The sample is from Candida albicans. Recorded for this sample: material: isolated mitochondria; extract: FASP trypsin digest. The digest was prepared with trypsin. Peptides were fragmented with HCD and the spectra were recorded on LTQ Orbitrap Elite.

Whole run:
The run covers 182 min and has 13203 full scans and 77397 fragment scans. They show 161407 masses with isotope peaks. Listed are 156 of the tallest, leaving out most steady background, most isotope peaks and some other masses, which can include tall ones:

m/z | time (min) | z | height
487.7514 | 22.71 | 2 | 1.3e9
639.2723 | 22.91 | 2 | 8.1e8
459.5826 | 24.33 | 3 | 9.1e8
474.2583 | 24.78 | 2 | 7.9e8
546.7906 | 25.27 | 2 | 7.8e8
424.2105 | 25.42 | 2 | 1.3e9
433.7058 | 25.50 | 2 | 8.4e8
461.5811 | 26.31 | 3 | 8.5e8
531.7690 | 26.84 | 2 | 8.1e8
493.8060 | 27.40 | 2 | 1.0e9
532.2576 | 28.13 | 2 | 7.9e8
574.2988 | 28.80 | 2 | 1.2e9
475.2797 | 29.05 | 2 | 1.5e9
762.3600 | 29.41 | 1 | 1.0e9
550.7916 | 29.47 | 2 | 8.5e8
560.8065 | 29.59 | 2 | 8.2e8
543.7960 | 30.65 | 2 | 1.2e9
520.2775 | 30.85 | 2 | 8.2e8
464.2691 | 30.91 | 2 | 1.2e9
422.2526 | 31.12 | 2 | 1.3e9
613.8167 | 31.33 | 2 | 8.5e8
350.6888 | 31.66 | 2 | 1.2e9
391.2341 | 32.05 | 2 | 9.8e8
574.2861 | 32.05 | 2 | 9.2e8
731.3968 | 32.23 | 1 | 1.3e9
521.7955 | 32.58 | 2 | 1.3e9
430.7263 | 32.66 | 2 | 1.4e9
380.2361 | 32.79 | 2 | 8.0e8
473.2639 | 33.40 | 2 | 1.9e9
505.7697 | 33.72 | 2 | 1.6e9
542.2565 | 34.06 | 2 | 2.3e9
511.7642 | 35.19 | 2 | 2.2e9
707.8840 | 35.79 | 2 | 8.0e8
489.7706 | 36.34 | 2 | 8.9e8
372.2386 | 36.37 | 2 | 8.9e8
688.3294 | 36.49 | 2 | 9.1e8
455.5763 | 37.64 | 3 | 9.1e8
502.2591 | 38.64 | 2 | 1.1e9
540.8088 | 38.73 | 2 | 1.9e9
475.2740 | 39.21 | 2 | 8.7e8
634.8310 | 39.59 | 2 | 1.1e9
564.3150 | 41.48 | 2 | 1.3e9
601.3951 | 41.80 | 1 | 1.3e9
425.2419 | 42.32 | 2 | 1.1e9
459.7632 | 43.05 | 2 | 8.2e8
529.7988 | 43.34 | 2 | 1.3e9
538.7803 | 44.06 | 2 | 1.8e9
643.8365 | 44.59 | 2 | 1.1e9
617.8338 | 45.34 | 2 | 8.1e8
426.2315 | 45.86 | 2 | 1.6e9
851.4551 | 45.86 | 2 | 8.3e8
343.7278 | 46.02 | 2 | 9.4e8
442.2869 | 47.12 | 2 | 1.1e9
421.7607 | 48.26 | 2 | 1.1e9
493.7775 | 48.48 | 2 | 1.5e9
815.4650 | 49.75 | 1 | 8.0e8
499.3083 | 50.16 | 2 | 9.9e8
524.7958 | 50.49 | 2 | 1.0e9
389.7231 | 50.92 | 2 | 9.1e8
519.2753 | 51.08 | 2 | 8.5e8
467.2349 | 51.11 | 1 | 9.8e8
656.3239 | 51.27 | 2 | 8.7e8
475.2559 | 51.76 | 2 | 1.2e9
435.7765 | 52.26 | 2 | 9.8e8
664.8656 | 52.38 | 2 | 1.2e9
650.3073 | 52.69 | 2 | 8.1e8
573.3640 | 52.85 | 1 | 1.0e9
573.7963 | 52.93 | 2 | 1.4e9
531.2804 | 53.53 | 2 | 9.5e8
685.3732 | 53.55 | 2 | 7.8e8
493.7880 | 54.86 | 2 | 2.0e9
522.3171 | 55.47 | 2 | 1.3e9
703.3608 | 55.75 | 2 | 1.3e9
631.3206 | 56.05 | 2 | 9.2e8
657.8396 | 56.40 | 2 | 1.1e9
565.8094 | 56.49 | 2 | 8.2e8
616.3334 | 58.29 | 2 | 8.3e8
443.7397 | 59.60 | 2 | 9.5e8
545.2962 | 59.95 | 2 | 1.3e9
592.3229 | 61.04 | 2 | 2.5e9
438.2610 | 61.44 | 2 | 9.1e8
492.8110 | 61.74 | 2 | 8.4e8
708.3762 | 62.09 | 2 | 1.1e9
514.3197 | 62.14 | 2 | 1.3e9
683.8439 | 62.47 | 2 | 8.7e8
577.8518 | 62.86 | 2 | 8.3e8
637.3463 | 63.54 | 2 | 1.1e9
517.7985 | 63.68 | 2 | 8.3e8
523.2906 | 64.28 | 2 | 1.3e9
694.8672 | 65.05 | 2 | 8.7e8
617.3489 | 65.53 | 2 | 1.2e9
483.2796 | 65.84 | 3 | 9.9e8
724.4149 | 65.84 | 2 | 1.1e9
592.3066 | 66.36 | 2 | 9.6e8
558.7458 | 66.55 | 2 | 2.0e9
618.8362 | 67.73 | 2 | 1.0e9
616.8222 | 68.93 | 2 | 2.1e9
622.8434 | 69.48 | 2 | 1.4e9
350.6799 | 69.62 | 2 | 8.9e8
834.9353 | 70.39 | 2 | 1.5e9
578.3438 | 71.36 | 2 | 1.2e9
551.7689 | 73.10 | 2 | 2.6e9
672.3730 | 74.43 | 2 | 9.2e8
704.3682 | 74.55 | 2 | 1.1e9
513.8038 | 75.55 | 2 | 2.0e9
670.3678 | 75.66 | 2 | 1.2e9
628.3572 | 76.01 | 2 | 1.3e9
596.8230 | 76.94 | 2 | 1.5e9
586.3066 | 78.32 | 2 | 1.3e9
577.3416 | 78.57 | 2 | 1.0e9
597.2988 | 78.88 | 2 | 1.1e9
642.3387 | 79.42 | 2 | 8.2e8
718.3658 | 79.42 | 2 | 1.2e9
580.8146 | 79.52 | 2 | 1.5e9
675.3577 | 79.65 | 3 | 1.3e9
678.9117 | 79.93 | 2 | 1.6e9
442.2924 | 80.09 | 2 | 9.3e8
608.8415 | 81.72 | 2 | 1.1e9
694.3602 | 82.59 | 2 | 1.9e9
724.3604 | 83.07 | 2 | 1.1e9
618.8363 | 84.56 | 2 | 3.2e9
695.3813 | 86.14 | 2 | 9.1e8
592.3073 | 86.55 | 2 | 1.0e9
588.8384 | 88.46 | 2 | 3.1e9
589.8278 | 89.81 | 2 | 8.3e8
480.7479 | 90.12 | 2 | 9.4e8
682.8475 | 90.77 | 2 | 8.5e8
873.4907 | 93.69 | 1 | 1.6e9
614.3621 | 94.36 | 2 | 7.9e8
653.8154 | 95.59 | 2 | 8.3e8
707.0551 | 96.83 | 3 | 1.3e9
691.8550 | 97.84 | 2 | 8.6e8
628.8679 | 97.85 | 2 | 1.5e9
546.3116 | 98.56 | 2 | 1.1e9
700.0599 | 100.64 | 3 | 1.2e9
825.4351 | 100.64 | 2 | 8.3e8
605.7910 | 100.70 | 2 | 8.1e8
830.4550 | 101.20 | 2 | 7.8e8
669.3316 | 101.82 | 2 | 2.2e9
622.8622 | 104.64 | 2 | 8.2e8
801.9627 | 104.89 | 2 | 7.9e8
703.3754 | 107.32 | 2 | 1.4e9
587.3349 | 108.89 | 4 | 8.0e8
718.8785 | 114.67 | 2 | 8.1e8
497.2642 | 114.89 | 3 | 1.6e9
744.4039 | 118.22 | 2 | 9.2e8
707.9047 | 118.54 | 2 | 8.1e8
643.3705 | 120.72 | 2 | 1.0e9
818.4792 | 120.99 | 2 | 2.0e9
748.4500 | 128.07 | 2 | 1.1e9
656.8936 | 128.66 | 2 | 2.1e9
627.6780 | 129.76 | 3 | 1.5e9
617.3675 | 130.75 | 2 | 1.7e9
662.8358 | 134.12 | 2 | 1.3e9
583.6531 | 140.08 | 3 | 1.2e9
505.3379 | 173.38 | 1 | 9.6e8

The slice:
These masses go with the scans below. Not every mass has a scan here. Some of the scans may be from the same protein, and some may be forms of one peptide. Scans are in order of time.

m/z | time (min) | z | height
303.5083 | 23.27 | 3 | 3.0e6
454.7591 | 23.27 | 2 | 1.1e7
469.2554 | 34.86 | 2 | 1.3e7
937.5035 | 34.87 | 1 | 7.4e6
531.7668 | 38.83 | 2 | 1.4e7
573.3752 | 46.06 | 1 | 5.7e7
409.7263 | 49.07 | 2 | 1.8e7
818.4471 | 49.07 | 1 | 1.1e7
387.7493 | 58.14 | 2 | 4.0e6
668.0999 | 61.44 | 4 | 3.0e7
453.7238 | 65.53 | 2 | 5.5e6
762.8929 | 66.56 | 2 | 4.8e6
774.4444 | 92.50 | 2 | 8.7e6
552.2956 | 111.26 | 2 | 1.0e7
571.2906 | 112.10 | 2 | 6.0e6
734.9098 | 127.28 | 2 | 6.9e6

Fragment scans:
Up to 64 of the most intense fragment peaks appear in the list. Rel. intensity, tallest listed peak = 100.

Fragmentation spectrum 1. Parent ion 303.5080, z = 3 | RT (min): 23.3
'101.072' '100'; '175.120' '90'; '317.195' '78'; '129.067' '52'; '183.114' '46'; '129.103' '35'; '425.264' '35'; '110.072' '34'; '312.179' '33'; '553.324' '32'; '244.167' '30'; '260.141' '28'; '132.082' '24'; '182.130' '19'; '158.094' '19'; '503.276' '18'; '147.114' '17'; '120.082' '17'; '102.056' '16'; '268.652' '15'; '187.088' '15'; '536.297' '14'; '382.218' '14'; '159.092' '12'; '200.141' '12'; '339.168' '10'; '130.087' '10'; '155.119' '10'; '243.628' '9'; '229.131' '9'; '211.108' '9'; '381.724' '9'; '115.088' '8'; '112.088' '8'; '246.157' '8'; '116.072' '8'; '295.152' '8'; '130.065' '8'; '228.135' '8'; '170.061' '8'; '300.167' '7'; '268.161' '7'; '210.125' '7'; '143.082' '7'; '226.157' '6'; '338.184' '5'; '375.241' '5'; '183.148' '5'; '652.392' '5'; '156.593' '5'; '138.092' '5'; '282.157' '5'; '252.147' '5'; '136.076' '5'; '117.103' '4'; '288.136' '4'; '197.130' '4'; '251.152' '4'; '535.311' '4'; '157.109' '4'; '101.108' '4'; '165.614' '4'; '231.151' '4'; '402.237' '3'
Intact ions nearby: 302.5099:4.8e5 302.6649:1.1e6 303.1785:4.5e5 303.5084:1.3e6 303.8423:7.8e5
Best hit: GAQVQLHR (prob. 0.99)
Source protein: Uncharacterized protein (CAALFM_CR02880WA, Q5A1Z7)
Ions assigned:
101.072: a2
110.072: imm H
112.088: imm R-NH3
129.067: b2
156.593: y2++
157.109: y1-H2O
158.094: y1-NH3
175.120: y1
200.141: internal QV-CO
228.135: internal QV
229.131: a3
251.152: internal LH
268.652: y4-NH3++
295.152: y2-NH3
312.179: y2
338.184: b4-H2O
339.168: b4-NH3
382.218: y6-NH3++
425.264: y3
535.311: y4-H2O
536.297: y4-NH3
553.324: y4
652.392: y5

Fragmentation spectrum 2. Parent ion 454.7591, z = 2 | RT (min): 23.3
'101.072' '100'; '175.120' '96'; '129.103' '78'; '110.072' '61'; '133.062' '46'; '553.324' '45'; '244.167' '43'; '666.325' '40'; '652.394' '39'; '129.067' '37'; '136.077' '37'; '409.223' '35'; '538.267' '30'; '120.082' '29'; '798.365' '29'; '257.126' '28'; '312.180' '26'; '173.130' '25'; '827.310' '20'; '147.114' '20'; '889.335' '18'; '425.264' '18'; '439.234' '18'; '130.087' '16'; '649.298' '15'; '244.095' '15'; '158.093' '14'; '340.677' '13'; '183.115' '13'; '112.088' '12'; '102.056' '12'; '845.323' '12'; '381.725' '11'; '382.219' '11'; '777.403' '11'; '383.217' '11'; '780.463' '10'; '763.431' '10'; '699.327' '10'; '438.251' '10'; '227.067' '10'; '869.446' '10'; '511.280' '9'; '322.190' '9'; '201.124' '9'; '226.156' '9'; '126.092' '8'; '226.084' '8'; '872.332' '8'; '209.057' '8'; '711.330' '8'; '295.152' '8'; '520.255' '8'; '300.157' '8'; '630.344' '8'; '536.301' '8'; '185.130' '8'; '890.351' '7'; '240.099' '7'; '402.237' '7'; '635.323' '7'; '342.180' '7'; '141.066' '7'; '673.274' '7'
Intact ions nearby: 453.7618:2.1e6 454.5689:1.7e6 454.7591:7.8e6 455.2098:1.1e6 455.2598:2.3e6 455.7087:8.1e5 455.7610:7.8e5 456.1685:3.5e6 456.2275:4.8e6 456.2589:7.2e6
The same neutral mass as scan 1, in a different charge state and at about the same time. Shared peaks include scan 1's b2, y1, y2, y3, y4 and y5.
Best hit: GAQVQLHR (prob. 0.99)
Source protein: Uncharacterized protein (CAALFM_CR02880WA, Q5A1Z7)
Ions assigned:
101.072: a2
110.072: imm H
112.088: imm R-NH3
129.067: b2
158.093: y1-NH3
175.120: y1
240.099: b3-NH3
257.126: b3
295.152: y2-NH3
312.180: y2
382.219: y6-NH3++
425.264: y3
536.301: y4-NH3
553.324: y4
652.394: y5
763.431: y6-NH3

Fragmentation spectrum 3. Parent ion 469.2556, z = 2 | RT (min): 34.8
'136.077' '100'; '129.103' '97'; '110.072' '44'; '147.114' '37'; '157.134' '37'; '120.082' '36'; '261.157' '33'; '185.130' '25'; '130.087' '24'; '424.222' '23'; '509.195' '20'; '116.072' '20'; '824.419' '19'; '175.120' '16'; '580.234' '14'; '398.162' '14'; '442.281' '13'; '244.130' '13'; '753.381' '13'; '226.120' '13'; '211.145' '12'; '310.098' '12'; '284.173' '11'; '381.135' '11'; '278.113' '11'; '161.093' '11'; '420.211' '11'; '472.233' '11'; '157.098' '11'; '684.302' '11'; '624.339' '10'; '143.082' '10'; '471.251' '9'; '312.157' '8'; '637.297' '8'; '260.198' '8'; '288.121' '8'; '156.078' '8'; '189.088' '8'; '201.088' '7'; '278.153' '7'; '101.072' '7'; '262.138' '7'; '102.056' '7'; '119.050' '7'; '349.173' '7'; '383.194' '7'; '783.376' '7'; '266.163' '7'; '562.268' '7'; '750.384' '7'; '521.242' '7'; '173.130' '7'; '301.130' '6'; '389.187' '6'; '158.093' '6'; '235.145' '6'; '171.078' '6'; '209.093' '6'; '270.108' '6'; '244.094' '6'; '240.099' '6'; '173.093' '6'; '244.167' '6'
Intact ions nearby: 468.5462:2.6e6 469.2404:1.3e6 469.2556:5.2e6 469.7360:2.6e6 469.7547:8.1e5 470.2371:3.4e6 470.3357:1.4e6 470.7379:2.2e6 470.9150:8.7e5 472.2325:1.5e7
Best hit: IAESIYNK (prob. 0.99)
Source protein: Uncharacterized protein (CAALFM_C205220CA, A0A1D8PHC5)
Ions assigned:
102.056: imm E
129.103: y1-H2O
130.087: y1-NH3
136.077: imm Y
147.114: y1
157.134: a2
185.130: b2
244.130: y2-NH3
261.157: y2
270.108: internal AES-H2O
288.121: internal AES
383.194: b4-H2O
424.222: y3
624.339: y5
753.381: y6
824.419: y7

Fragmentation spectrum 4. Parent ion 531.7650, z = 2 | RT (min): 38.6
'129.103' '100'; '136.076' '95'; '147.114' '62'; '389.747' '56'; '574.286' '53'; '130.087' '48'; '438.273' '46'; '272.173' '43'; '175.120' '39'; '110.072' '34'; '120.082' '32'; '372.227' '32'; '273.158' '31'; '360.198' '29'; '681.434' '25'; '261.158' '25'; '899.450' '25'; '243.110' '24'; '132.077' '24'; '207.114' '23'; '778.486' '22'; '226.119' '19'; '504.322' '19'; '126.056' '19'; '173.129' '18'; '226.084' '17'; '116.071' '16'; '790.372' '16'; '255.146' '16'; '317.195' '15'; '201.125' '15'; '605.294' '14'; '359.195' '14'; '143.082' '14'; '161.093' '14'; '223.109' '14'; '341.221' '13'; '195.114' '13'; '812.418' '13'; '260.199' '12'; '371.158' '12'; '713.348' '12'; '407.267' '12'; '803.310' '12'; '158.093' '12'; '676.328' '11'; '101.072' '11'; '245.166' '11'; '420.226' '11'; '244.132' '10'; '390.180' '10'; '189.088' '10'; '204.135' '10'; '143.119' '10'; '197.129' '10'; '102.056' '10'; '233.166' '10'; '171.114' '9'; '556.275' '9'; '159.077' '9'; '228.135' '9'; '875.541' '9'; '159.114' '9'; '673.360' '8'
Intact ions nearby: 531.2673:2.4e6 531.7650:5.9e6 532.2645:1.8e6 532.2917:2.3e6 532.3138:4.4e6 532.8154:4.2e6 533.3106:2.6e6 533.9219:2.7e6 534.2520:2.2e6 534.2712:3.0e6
Best hit: NQFVPGTDGK (prob. 0.99)
Source protein: Proteasome subunit beta (PRE7, A0A1D8PLK1)
Ions assigned:
101.072: imm Q
120.082: imm F
129.103: y1-H2O
130.087: y1-NH3
147.114: y1
204.135: y2
226.084: b2-NH3
243.110: b2
390.180: b3
556.275: y6-H2O
574.286: y6
673.360: y7

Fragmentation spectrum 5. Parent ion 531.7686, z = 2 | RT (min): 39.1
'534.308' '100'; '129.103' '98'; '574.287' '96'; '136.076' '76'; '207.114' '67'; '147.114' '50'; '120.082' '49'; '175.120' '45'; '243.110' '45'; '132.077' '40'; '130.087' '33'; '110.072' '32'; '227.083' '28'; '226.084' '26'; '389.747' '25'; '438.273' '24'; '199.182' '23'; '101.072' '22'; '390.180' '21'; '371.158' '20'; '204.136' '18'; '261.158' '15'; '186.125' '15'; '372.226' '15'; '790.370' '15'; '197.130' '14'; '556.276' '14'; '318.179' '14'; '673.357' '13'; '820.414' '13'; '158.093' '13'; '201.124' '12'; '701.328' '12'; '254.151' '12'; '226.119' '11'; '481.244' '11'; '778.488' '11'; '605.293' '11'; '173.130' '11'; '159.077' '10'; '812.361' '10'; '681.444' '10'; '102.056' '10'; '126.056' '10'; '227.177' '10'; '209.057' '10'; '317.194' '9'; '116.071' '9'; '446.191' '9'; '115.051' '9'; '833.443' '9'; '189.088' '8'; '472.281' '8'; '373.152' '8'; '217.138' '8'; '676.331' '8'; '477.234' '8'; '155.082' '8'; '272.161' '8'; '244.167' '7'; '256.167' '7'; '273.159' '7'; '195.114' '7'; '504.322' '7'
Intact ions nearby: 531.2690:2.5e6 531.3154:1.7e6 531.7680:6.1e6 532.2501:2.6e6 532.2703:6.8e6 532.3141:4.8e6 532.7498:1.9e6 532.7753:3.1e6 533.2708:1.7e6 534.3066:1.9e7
The same precursor as scan 4. Recurring here: that scan's b2, b3, y1, y2, y6 and y7.
Best hit: NQFVPGTDGK (prob. 0.99)
Source protein: Proteasome subunit beta (PRE7, A0A1D8PLK1)
Ions assigned:
101.072: imm Q
120.082: imm F
129.103: y1-H2O
130.087: y1-NH3
147.114: y1
186.125: y2-H2O
204.136: y2
226.084: b2-NH3
243.110: b2
254.151: internal VPG
371.158: internal PGTD
373.152: b3-NH3
390.180: b3
477.234: y5
556.276: y6-H2O
574.287: y6
673.357: y7

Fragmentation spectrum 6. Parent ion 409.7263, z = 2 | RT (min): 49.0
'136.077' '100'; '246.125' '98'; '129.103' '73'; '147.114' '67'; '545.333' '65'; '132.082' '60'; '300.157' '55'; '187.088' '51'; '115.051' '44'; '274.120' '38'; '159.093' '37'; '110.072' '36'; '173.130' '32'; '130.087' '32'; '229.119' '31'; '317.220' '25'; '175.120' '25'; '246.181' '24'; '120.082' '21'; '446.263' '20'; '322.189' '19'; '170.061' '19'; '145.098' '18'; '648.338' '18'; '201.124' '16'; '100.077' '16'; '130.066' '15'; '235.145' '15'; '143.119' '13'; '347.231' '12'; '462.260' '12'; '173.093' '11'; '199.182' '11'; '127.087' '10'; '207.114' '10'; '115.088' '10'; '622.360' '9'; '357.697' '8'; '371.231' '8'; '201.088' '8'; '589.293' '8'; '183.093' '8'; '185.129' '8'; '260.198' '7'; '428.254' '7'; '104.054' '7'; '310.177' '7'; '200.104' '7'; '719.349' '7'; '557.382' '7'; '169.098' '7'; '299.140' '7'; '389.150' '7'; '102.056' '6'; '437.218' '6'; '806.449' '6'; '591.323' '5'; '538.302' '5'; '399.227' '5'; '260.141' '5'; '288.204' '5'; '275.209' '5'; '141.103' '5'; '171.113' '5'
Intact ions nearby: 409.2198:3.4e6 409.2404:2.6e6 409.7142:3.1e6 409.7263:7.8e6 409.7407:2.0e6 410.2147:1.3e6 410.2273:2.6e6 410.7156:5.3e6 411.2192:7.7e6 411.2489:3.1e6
Best hit: SWVEAVK (prob. 0.90)
Source protein: Uncharacterized protein (CAALFM_C205220CA, A0A1D8PHC5)
Ions assigned:
102.056: imm E
129.103: y1-H2O
130.087: y1-NH3
147.114: y1
159.093: imm W
246.125: a2
246.181: y2
274.120: b2
300.157: internal VEA
317.220: y3
357.697: y6-NH3++
399.227: internal VEAV
428.254: y4-H2O
446.263: y4
545.333: y5

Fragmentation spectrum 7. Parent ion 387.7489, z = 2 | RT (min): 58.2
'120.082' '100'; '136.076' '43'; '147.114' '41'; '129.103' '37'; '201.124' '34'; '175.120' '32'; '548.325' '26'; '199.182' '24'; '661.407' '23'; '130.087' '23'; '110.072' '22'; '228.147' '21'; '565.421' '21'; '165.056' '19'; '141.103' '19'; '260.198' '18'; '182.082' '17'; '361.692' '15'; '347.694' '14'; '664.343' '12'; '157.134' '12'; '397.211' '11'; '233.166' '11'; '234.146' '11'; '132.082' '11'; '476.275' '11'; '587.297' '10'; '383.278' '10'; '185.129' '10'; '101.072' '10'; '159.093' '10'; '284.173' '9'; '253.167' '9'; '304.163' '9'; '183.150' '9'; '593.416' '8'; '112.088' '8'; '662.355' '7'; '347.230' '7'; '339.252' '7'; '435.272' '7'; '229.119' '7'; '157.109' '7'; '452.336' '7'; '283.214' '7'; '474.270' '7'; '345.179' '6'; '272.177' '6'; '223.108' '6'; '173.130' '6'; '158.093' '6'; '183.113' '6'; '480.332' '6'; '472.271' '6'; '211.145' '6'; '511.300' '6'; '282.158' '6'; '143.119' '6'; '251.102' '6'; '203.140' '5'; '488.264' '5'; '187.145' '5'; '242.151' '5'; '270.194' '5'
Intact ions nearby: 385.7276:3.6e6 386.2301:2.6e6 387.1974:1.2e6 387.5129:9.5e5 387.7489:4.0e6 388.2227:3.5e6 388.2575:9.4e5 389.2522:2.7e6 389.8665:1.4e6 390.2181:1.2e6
Best hit: no confident match

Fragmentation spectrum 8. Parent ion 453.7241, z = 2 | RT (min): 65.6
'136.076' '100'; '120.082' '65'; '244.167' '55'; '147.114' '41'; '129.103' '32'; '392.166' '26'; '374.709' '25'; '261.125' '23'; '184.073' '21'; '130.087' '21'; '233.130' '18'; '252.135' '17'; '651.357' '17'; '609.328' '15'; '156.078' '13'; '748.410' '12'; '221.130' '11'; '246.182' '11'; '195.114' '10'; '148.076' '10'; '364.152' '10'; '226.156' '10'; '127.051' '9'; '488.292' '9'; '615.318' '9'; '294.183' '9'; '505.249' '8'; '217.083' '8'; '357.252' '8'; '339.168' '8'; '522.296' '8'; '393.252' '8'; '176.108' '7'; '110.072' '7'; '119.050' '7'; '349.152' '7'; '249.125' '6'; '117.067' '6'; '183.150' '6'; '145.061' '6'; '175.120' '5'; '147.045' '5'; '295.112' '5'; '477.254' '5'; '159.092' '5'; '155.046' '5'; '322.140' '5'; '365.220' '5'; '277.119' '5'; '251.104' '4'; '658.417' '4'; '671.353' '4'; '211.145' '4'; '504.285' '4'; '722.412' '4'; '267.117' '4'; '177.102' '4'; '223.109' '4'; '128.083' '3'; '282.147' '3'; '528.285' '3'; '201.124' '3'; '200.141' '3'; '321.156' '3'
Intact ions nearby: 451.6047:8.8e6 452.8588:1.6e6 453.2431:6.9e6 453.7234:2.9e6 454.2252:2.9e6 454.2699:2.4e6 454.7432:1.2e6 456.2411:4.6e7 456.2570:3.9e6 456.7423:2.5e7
Best hit: SGFSYAFK (prob. 0.99)
Source protein: Uncharacterized protein (CAALFM_C205220CA, A0A1D8PHC5)
Ions assigned:
117.067: a2
120.082: imm F
127.051: b2-H2O
129.103: y1-H2O
130.087: y1-NH3
136.076: imm Y
145.061: b2
147.114: y1
294.183: y2
322.140: internal SYA
365.220: y3
528.285: y4
615.318: y5

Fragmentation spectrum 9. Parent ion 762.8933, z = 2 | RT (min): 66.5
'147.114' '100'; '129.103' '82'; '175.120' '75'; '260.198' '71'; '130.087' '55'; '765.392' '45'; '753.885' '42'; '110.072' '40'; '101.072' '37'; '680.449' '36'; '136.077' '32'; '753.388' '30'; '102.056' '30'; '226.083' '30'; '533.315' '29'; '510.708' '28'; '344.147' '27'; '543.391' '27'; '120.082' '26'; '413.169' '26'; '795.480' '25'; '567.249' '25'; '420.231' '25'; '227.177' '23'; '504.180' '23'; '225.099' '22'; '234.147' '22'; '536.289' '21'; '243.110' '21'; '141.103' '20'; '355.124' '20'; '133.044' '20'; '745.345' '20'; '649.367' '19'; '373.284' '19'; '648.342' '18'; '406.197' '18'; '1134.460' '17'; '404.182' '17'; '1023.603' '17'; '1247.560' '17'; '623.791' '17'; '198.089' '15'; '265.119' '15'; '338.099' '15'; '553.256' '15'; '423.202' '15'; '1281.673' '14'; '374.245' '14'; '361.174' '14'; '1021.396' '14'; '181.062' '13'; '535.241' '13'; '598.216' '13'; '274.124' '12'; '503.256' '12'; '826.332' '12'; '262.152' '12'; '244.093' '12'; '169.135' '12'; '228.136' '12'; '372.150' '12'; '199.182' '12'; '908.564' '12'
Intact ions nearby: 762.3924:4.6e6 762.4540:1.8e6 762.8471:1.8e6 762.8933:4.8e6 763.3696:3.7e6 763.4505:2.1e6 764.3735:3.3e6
Best hit: QNEEDIDHGLLLK via the M+1 peak (prob. 0.99)
Source protein: tRNA-splicing endonuclease subunit Sen2 (SEN2, Q5AF73)
Ions assigned:
101.072: a1
102.056: imm E
110.072: imm H
129.103: y1-H2O
130.087: y1-NH3
147.114: y1
199.182: internal LL-CO
225.099: b2-H2O
226.083: b2-NH3
227.177: internal LL
243.110: b2
244.093: internal NE
260.198: y2
344.147: internal DID
355.124: b3-NH3
372.150: b3
373.284: y3
423.202: internal IDHG
510.708: b9-H2O++
543.391: y5
567.249: b10-H2O++
598.216: b5-H2O
623.791: b11-H2O++
680.449: y6
753.388: precursor-H2O++
753.885: precursor-NH3++
795.480: y7
826.332: b7-H2O
908.564: y8
1021.396: b9-NH3
1247.560: b11-NH3
1281.673: y11

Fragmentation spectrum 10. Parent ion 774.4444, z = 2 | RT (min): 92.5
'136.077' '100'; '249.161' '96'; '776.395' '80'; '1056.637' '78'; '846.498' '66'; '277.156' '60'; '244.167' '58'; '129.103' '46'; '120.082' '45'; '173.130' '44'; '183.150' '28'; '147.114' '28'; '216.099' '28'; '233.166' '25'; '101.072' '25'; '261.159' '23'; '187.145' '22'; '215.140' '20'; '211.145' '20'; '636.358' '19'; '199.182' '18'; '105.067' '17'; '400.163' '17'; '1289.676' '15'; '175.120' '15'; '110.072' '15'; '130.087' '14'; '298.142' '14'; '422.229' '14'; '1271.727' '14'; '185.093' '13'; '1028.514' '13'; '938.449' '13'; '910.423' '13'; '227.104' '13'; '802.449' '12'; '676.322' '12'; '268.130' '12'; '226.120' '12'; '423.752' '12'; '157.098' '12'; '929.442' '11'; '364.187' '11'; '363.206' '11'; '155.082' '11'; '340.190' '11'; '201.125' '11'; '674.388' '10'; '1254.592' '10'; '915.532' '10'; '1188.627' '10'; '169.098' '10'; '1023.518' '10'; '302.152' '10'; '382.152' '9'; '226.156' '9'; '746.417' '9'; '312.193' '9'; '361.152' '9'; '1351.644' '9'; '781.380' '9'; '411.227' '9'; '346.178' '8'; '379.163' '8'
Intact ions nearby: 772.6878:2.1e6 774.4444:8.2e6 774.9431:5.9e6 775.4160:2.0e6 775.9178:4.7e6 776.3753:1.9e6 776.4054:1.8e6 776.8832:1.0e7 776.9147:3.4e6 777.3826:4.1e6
Best hit: IYSQPLPITLTSSK (prob. 0.99)
Source protein: tRNA-splicing endonuclease subunit Sen2 (SEN2, Q5AF73)
Ions assigned:
101.072: imm Q
129.103: y1-H2O
130.087: y1-NH3
136.077: imm Y
147.114: y1
249.161: a2
277.156: b2
312.193: internal PIT
346.178: b3-H2O
361.152: internal YSQ-H2O
364.187: b3
379.163: internal YSQ
422.229: y4
423.752: y8++
636.358: y6
846.498: y8
1056.637: y10
1271.727: y12

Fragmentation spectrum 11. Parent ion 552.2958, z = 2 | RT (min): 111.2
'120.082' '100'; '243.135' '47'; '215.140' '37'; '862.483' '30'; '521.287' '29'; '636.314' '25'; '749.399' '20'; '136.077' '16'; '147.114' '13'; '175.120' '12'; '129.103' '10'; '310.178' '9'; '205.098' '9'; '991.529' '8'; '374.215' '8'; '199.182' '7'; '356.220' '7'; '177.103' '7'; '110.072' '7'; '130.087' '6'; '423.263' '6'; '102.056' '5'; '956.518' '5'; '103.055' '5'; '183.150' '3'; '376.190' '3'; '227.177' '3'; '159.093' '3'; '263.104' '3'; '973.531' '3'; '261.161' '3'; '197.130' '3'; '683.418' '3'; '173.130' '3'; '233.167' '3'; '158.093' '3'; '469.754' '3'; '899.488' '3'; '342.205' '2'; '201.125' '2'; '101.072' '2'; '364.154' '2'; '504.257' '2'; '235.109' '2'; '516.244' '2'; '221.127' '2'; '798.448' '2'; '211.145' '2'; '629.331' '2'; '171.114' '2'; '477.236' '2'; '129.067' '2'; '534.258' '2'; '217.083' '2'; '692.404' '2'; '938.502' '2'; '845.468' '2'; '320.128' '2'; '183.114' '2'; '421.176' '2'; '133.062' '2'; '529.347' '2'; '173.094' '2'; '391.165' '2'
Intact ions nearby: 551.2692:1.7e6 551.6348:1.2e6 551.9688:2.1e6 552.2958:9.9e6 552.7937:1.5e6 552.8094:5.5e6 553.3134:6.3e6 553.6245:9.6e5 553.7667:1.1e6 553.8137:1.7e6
Best hit: FGTDFLLYK (prob. 0.99)
Source protein: tRNA-splicing endonuclease subunit Sen2 (SEN2, Q5AF73)
Ions assigned:
120.082: imm F
129.103: y1-H2O
130.087: y1-NH3
136.077: imm Y
147.114: y1
177.103: a2
205.098: b2
310.178: y2
364.154: internal TDF
376.190: internal DFL
421.176: b4
423.263: y3
469.754: y8-H2O++
477.236: internal TDFL
683.418: y5
798.448: y6
899.488: y7
938.502: y8-H2O
956.518: y8
Likely also present: IELLDFGAAR (2+, m/z 552.81): y1 175.120, b2 243.135, b3 356.220, y4 374.215, y5 521.287, y6 636.314, y7 749.399, y8 862.483, y9 991.529

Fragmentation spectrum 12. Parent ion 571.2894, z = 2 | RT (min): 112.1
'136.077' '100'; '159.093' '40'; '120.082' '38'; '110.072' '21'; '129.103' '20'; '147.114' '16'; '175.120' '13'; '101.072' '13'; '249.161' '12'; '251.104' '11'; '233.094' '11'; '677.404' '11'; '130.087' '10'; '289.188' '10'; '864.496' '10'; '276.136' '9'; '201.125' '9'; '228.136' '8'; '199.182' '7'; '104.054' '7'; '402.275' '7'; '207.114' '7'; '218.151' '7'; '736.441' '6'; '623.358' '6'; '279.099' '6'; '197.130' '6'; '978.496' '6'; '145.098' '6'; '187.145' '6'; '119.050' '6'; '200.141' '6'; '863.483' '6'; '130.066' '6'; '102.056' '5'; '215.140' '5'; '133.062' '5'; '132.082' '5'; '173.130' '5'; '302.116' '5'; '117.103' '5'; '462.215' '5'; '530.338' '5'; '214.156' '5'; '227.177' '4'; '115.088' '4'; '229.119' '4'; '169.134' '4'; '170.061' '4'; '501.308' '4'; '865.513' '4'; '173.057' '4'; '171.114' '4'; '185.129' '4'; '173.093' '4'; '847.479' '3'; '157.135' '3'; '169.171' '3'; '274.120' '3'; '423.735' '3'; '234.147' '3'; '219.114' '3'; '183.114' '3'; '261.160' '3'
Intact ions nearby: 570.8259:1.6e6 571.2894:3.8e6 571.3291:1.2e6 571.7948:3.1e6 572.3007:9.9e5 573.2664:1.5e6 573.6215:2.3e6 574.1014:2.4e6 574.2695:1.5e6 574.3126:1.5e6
Best hit: YDWFQIAAK (prob. 0.99)
Source protein: tRNA-splicing endonuclease subunit Sen2 (SEN2, Q5AF73)
Ions assigned:
101.072: imm Q
120.082: imm F
129.103: y1-H2O
130.087: y1-NH3
136.077: imm Y
147.114: y1
157.135: internal IA-CO
159.093: imm W
185.129: internal IA
200.141: y2-H2O
201.125: y2-NH3
218.151: y2
251.104: a2
274.120: internal DW-CO
276.136: internal FQ
279.099: b2
289.188: y3
302.116: internal DW
402.275: y4
423.735: y7-NH3++
462.215: internal WFQ
530.338: y5
677.404: y6
863.483: y7

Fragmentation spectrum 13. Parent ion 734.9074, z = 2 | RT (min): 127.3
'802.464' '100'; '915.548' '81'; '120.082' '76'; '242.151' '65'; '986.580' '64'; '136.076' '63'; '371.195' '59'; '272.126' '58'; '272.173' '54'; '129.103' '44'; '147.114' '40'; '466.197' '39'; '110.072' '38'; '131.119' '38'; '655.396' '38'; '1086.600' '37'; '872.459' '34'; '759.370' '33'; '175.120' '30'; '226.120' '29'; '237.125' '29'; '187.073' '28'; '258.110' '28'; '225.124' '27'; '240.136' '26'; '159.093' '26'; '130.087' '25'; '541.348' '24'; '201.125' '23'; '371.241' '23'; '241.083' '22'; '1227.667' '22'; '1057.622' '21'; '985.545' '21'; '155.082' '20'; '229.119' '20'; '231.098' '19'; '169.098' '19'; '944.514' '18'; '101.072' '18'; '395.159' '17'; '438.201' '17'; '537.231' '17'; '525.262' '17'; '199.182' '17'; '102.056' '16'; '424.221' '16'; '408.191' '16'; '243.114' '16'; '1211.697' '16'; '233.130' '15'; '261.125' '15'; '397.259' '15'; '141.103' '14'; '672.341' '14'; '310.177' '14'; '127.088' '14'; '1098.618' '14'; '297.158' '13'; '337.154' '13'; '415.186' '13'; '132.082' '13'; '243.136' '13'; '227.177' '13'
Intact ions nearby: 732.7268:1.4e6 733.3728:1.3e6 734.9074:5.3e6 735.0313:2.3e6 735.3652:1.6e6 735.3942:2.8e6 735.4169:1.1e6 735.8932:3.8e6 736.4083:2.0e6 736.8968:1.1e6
Best hit: IQELLLSFTNYK (prob. 0.99)
Source protein: Uncharacterized protein (CAALFM_C205220CA, A0A1D8PHC5)
Ions assigned:
101.072: imm Q
102.056: imm E
120.082: imm F
129.103: y1-H2O
130.087: y1-NH3
136.076: imm Y
147.114: y1
225.124: b2-NH3
242.151: b2
310.177: y2
371.195: b3
424.221: y3
525.262: y4
672.341: y5
759.370: y6
872.459: y7
985.545: y8
1098.618: y9
1227.667: y10
Likely also present: EEGPAALFNGIVPR (2+, m/z 735.39): y1 175.120, y2 272.173, y3 371.241, y5 541.348, y6 655.396, y7 802.464, y8 915.548, y9 986.580, y10 1057.622, y12 1211.697

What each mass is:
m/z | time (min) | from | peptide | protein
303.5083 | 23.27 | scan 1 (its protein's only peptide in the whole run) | GAQVQLHR | Uncharacterized protein (Q5A1Z7) (rests on one peptide)
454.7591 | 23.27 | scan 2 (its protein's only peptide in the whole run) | GAQVQLHR | Uncharacterized protein (Q5A1Z7) (rests on one peptide)
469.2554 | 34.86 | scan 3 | IAESIYNK | Uncharacterized protein (A0A1D8PHC5)
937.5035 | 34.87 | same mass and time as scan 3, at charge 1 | IAESIYNK | Uncharacterized protein (A0A1D8PHC5)
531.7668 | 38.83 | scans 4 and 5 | NQFVPGTDGK | PRE7
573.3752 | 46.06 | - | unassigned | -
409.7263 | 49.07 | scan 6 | SWVEAVK | Uncharacterized protein (A0A1D8PHC5)
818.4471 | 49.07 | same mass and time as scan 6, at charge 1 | SWVEAVK | Uncharacterized protein (A0A1D8PHC5)
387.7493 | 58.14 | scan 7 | unassigned | -
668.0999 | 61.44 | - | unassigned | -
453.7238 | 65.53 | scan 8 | SGFSYAFK | Uncharacterized protein (A0A1D8PHC5)
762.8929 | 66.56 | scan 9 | QNEEDIDHGLLLK via the M+1 peak | SEN2
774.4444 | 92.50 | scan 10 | IYSQPLPITLTSSK | SEN2
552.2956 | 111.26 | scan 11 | FGTDFLLYK | SEN2
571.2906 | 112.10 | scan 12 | YDWFQIAAK | SEN2
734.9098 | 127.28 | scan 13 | IQELLLSFTNYK | Uncharacterized protein (A0A1D8PHC5)

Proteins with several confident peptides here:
- Scans 3, 6, 8 and 13: 4 peptides of Uncharacterized protein (CAALFM_C205220CA, A0A1D8PHC5). These scans cover residues 745-756, 909-924 and 1021-1027 of its 1032 residues.
- Scans 9, 10, 11 and 12: 4 peptides of tRNA-splicing endonuclease subunit Sen2 (SEN2, Q5AF73). These scans cover residues 12-25, 286-294, 315-323 and 354-366 of its 389 residues.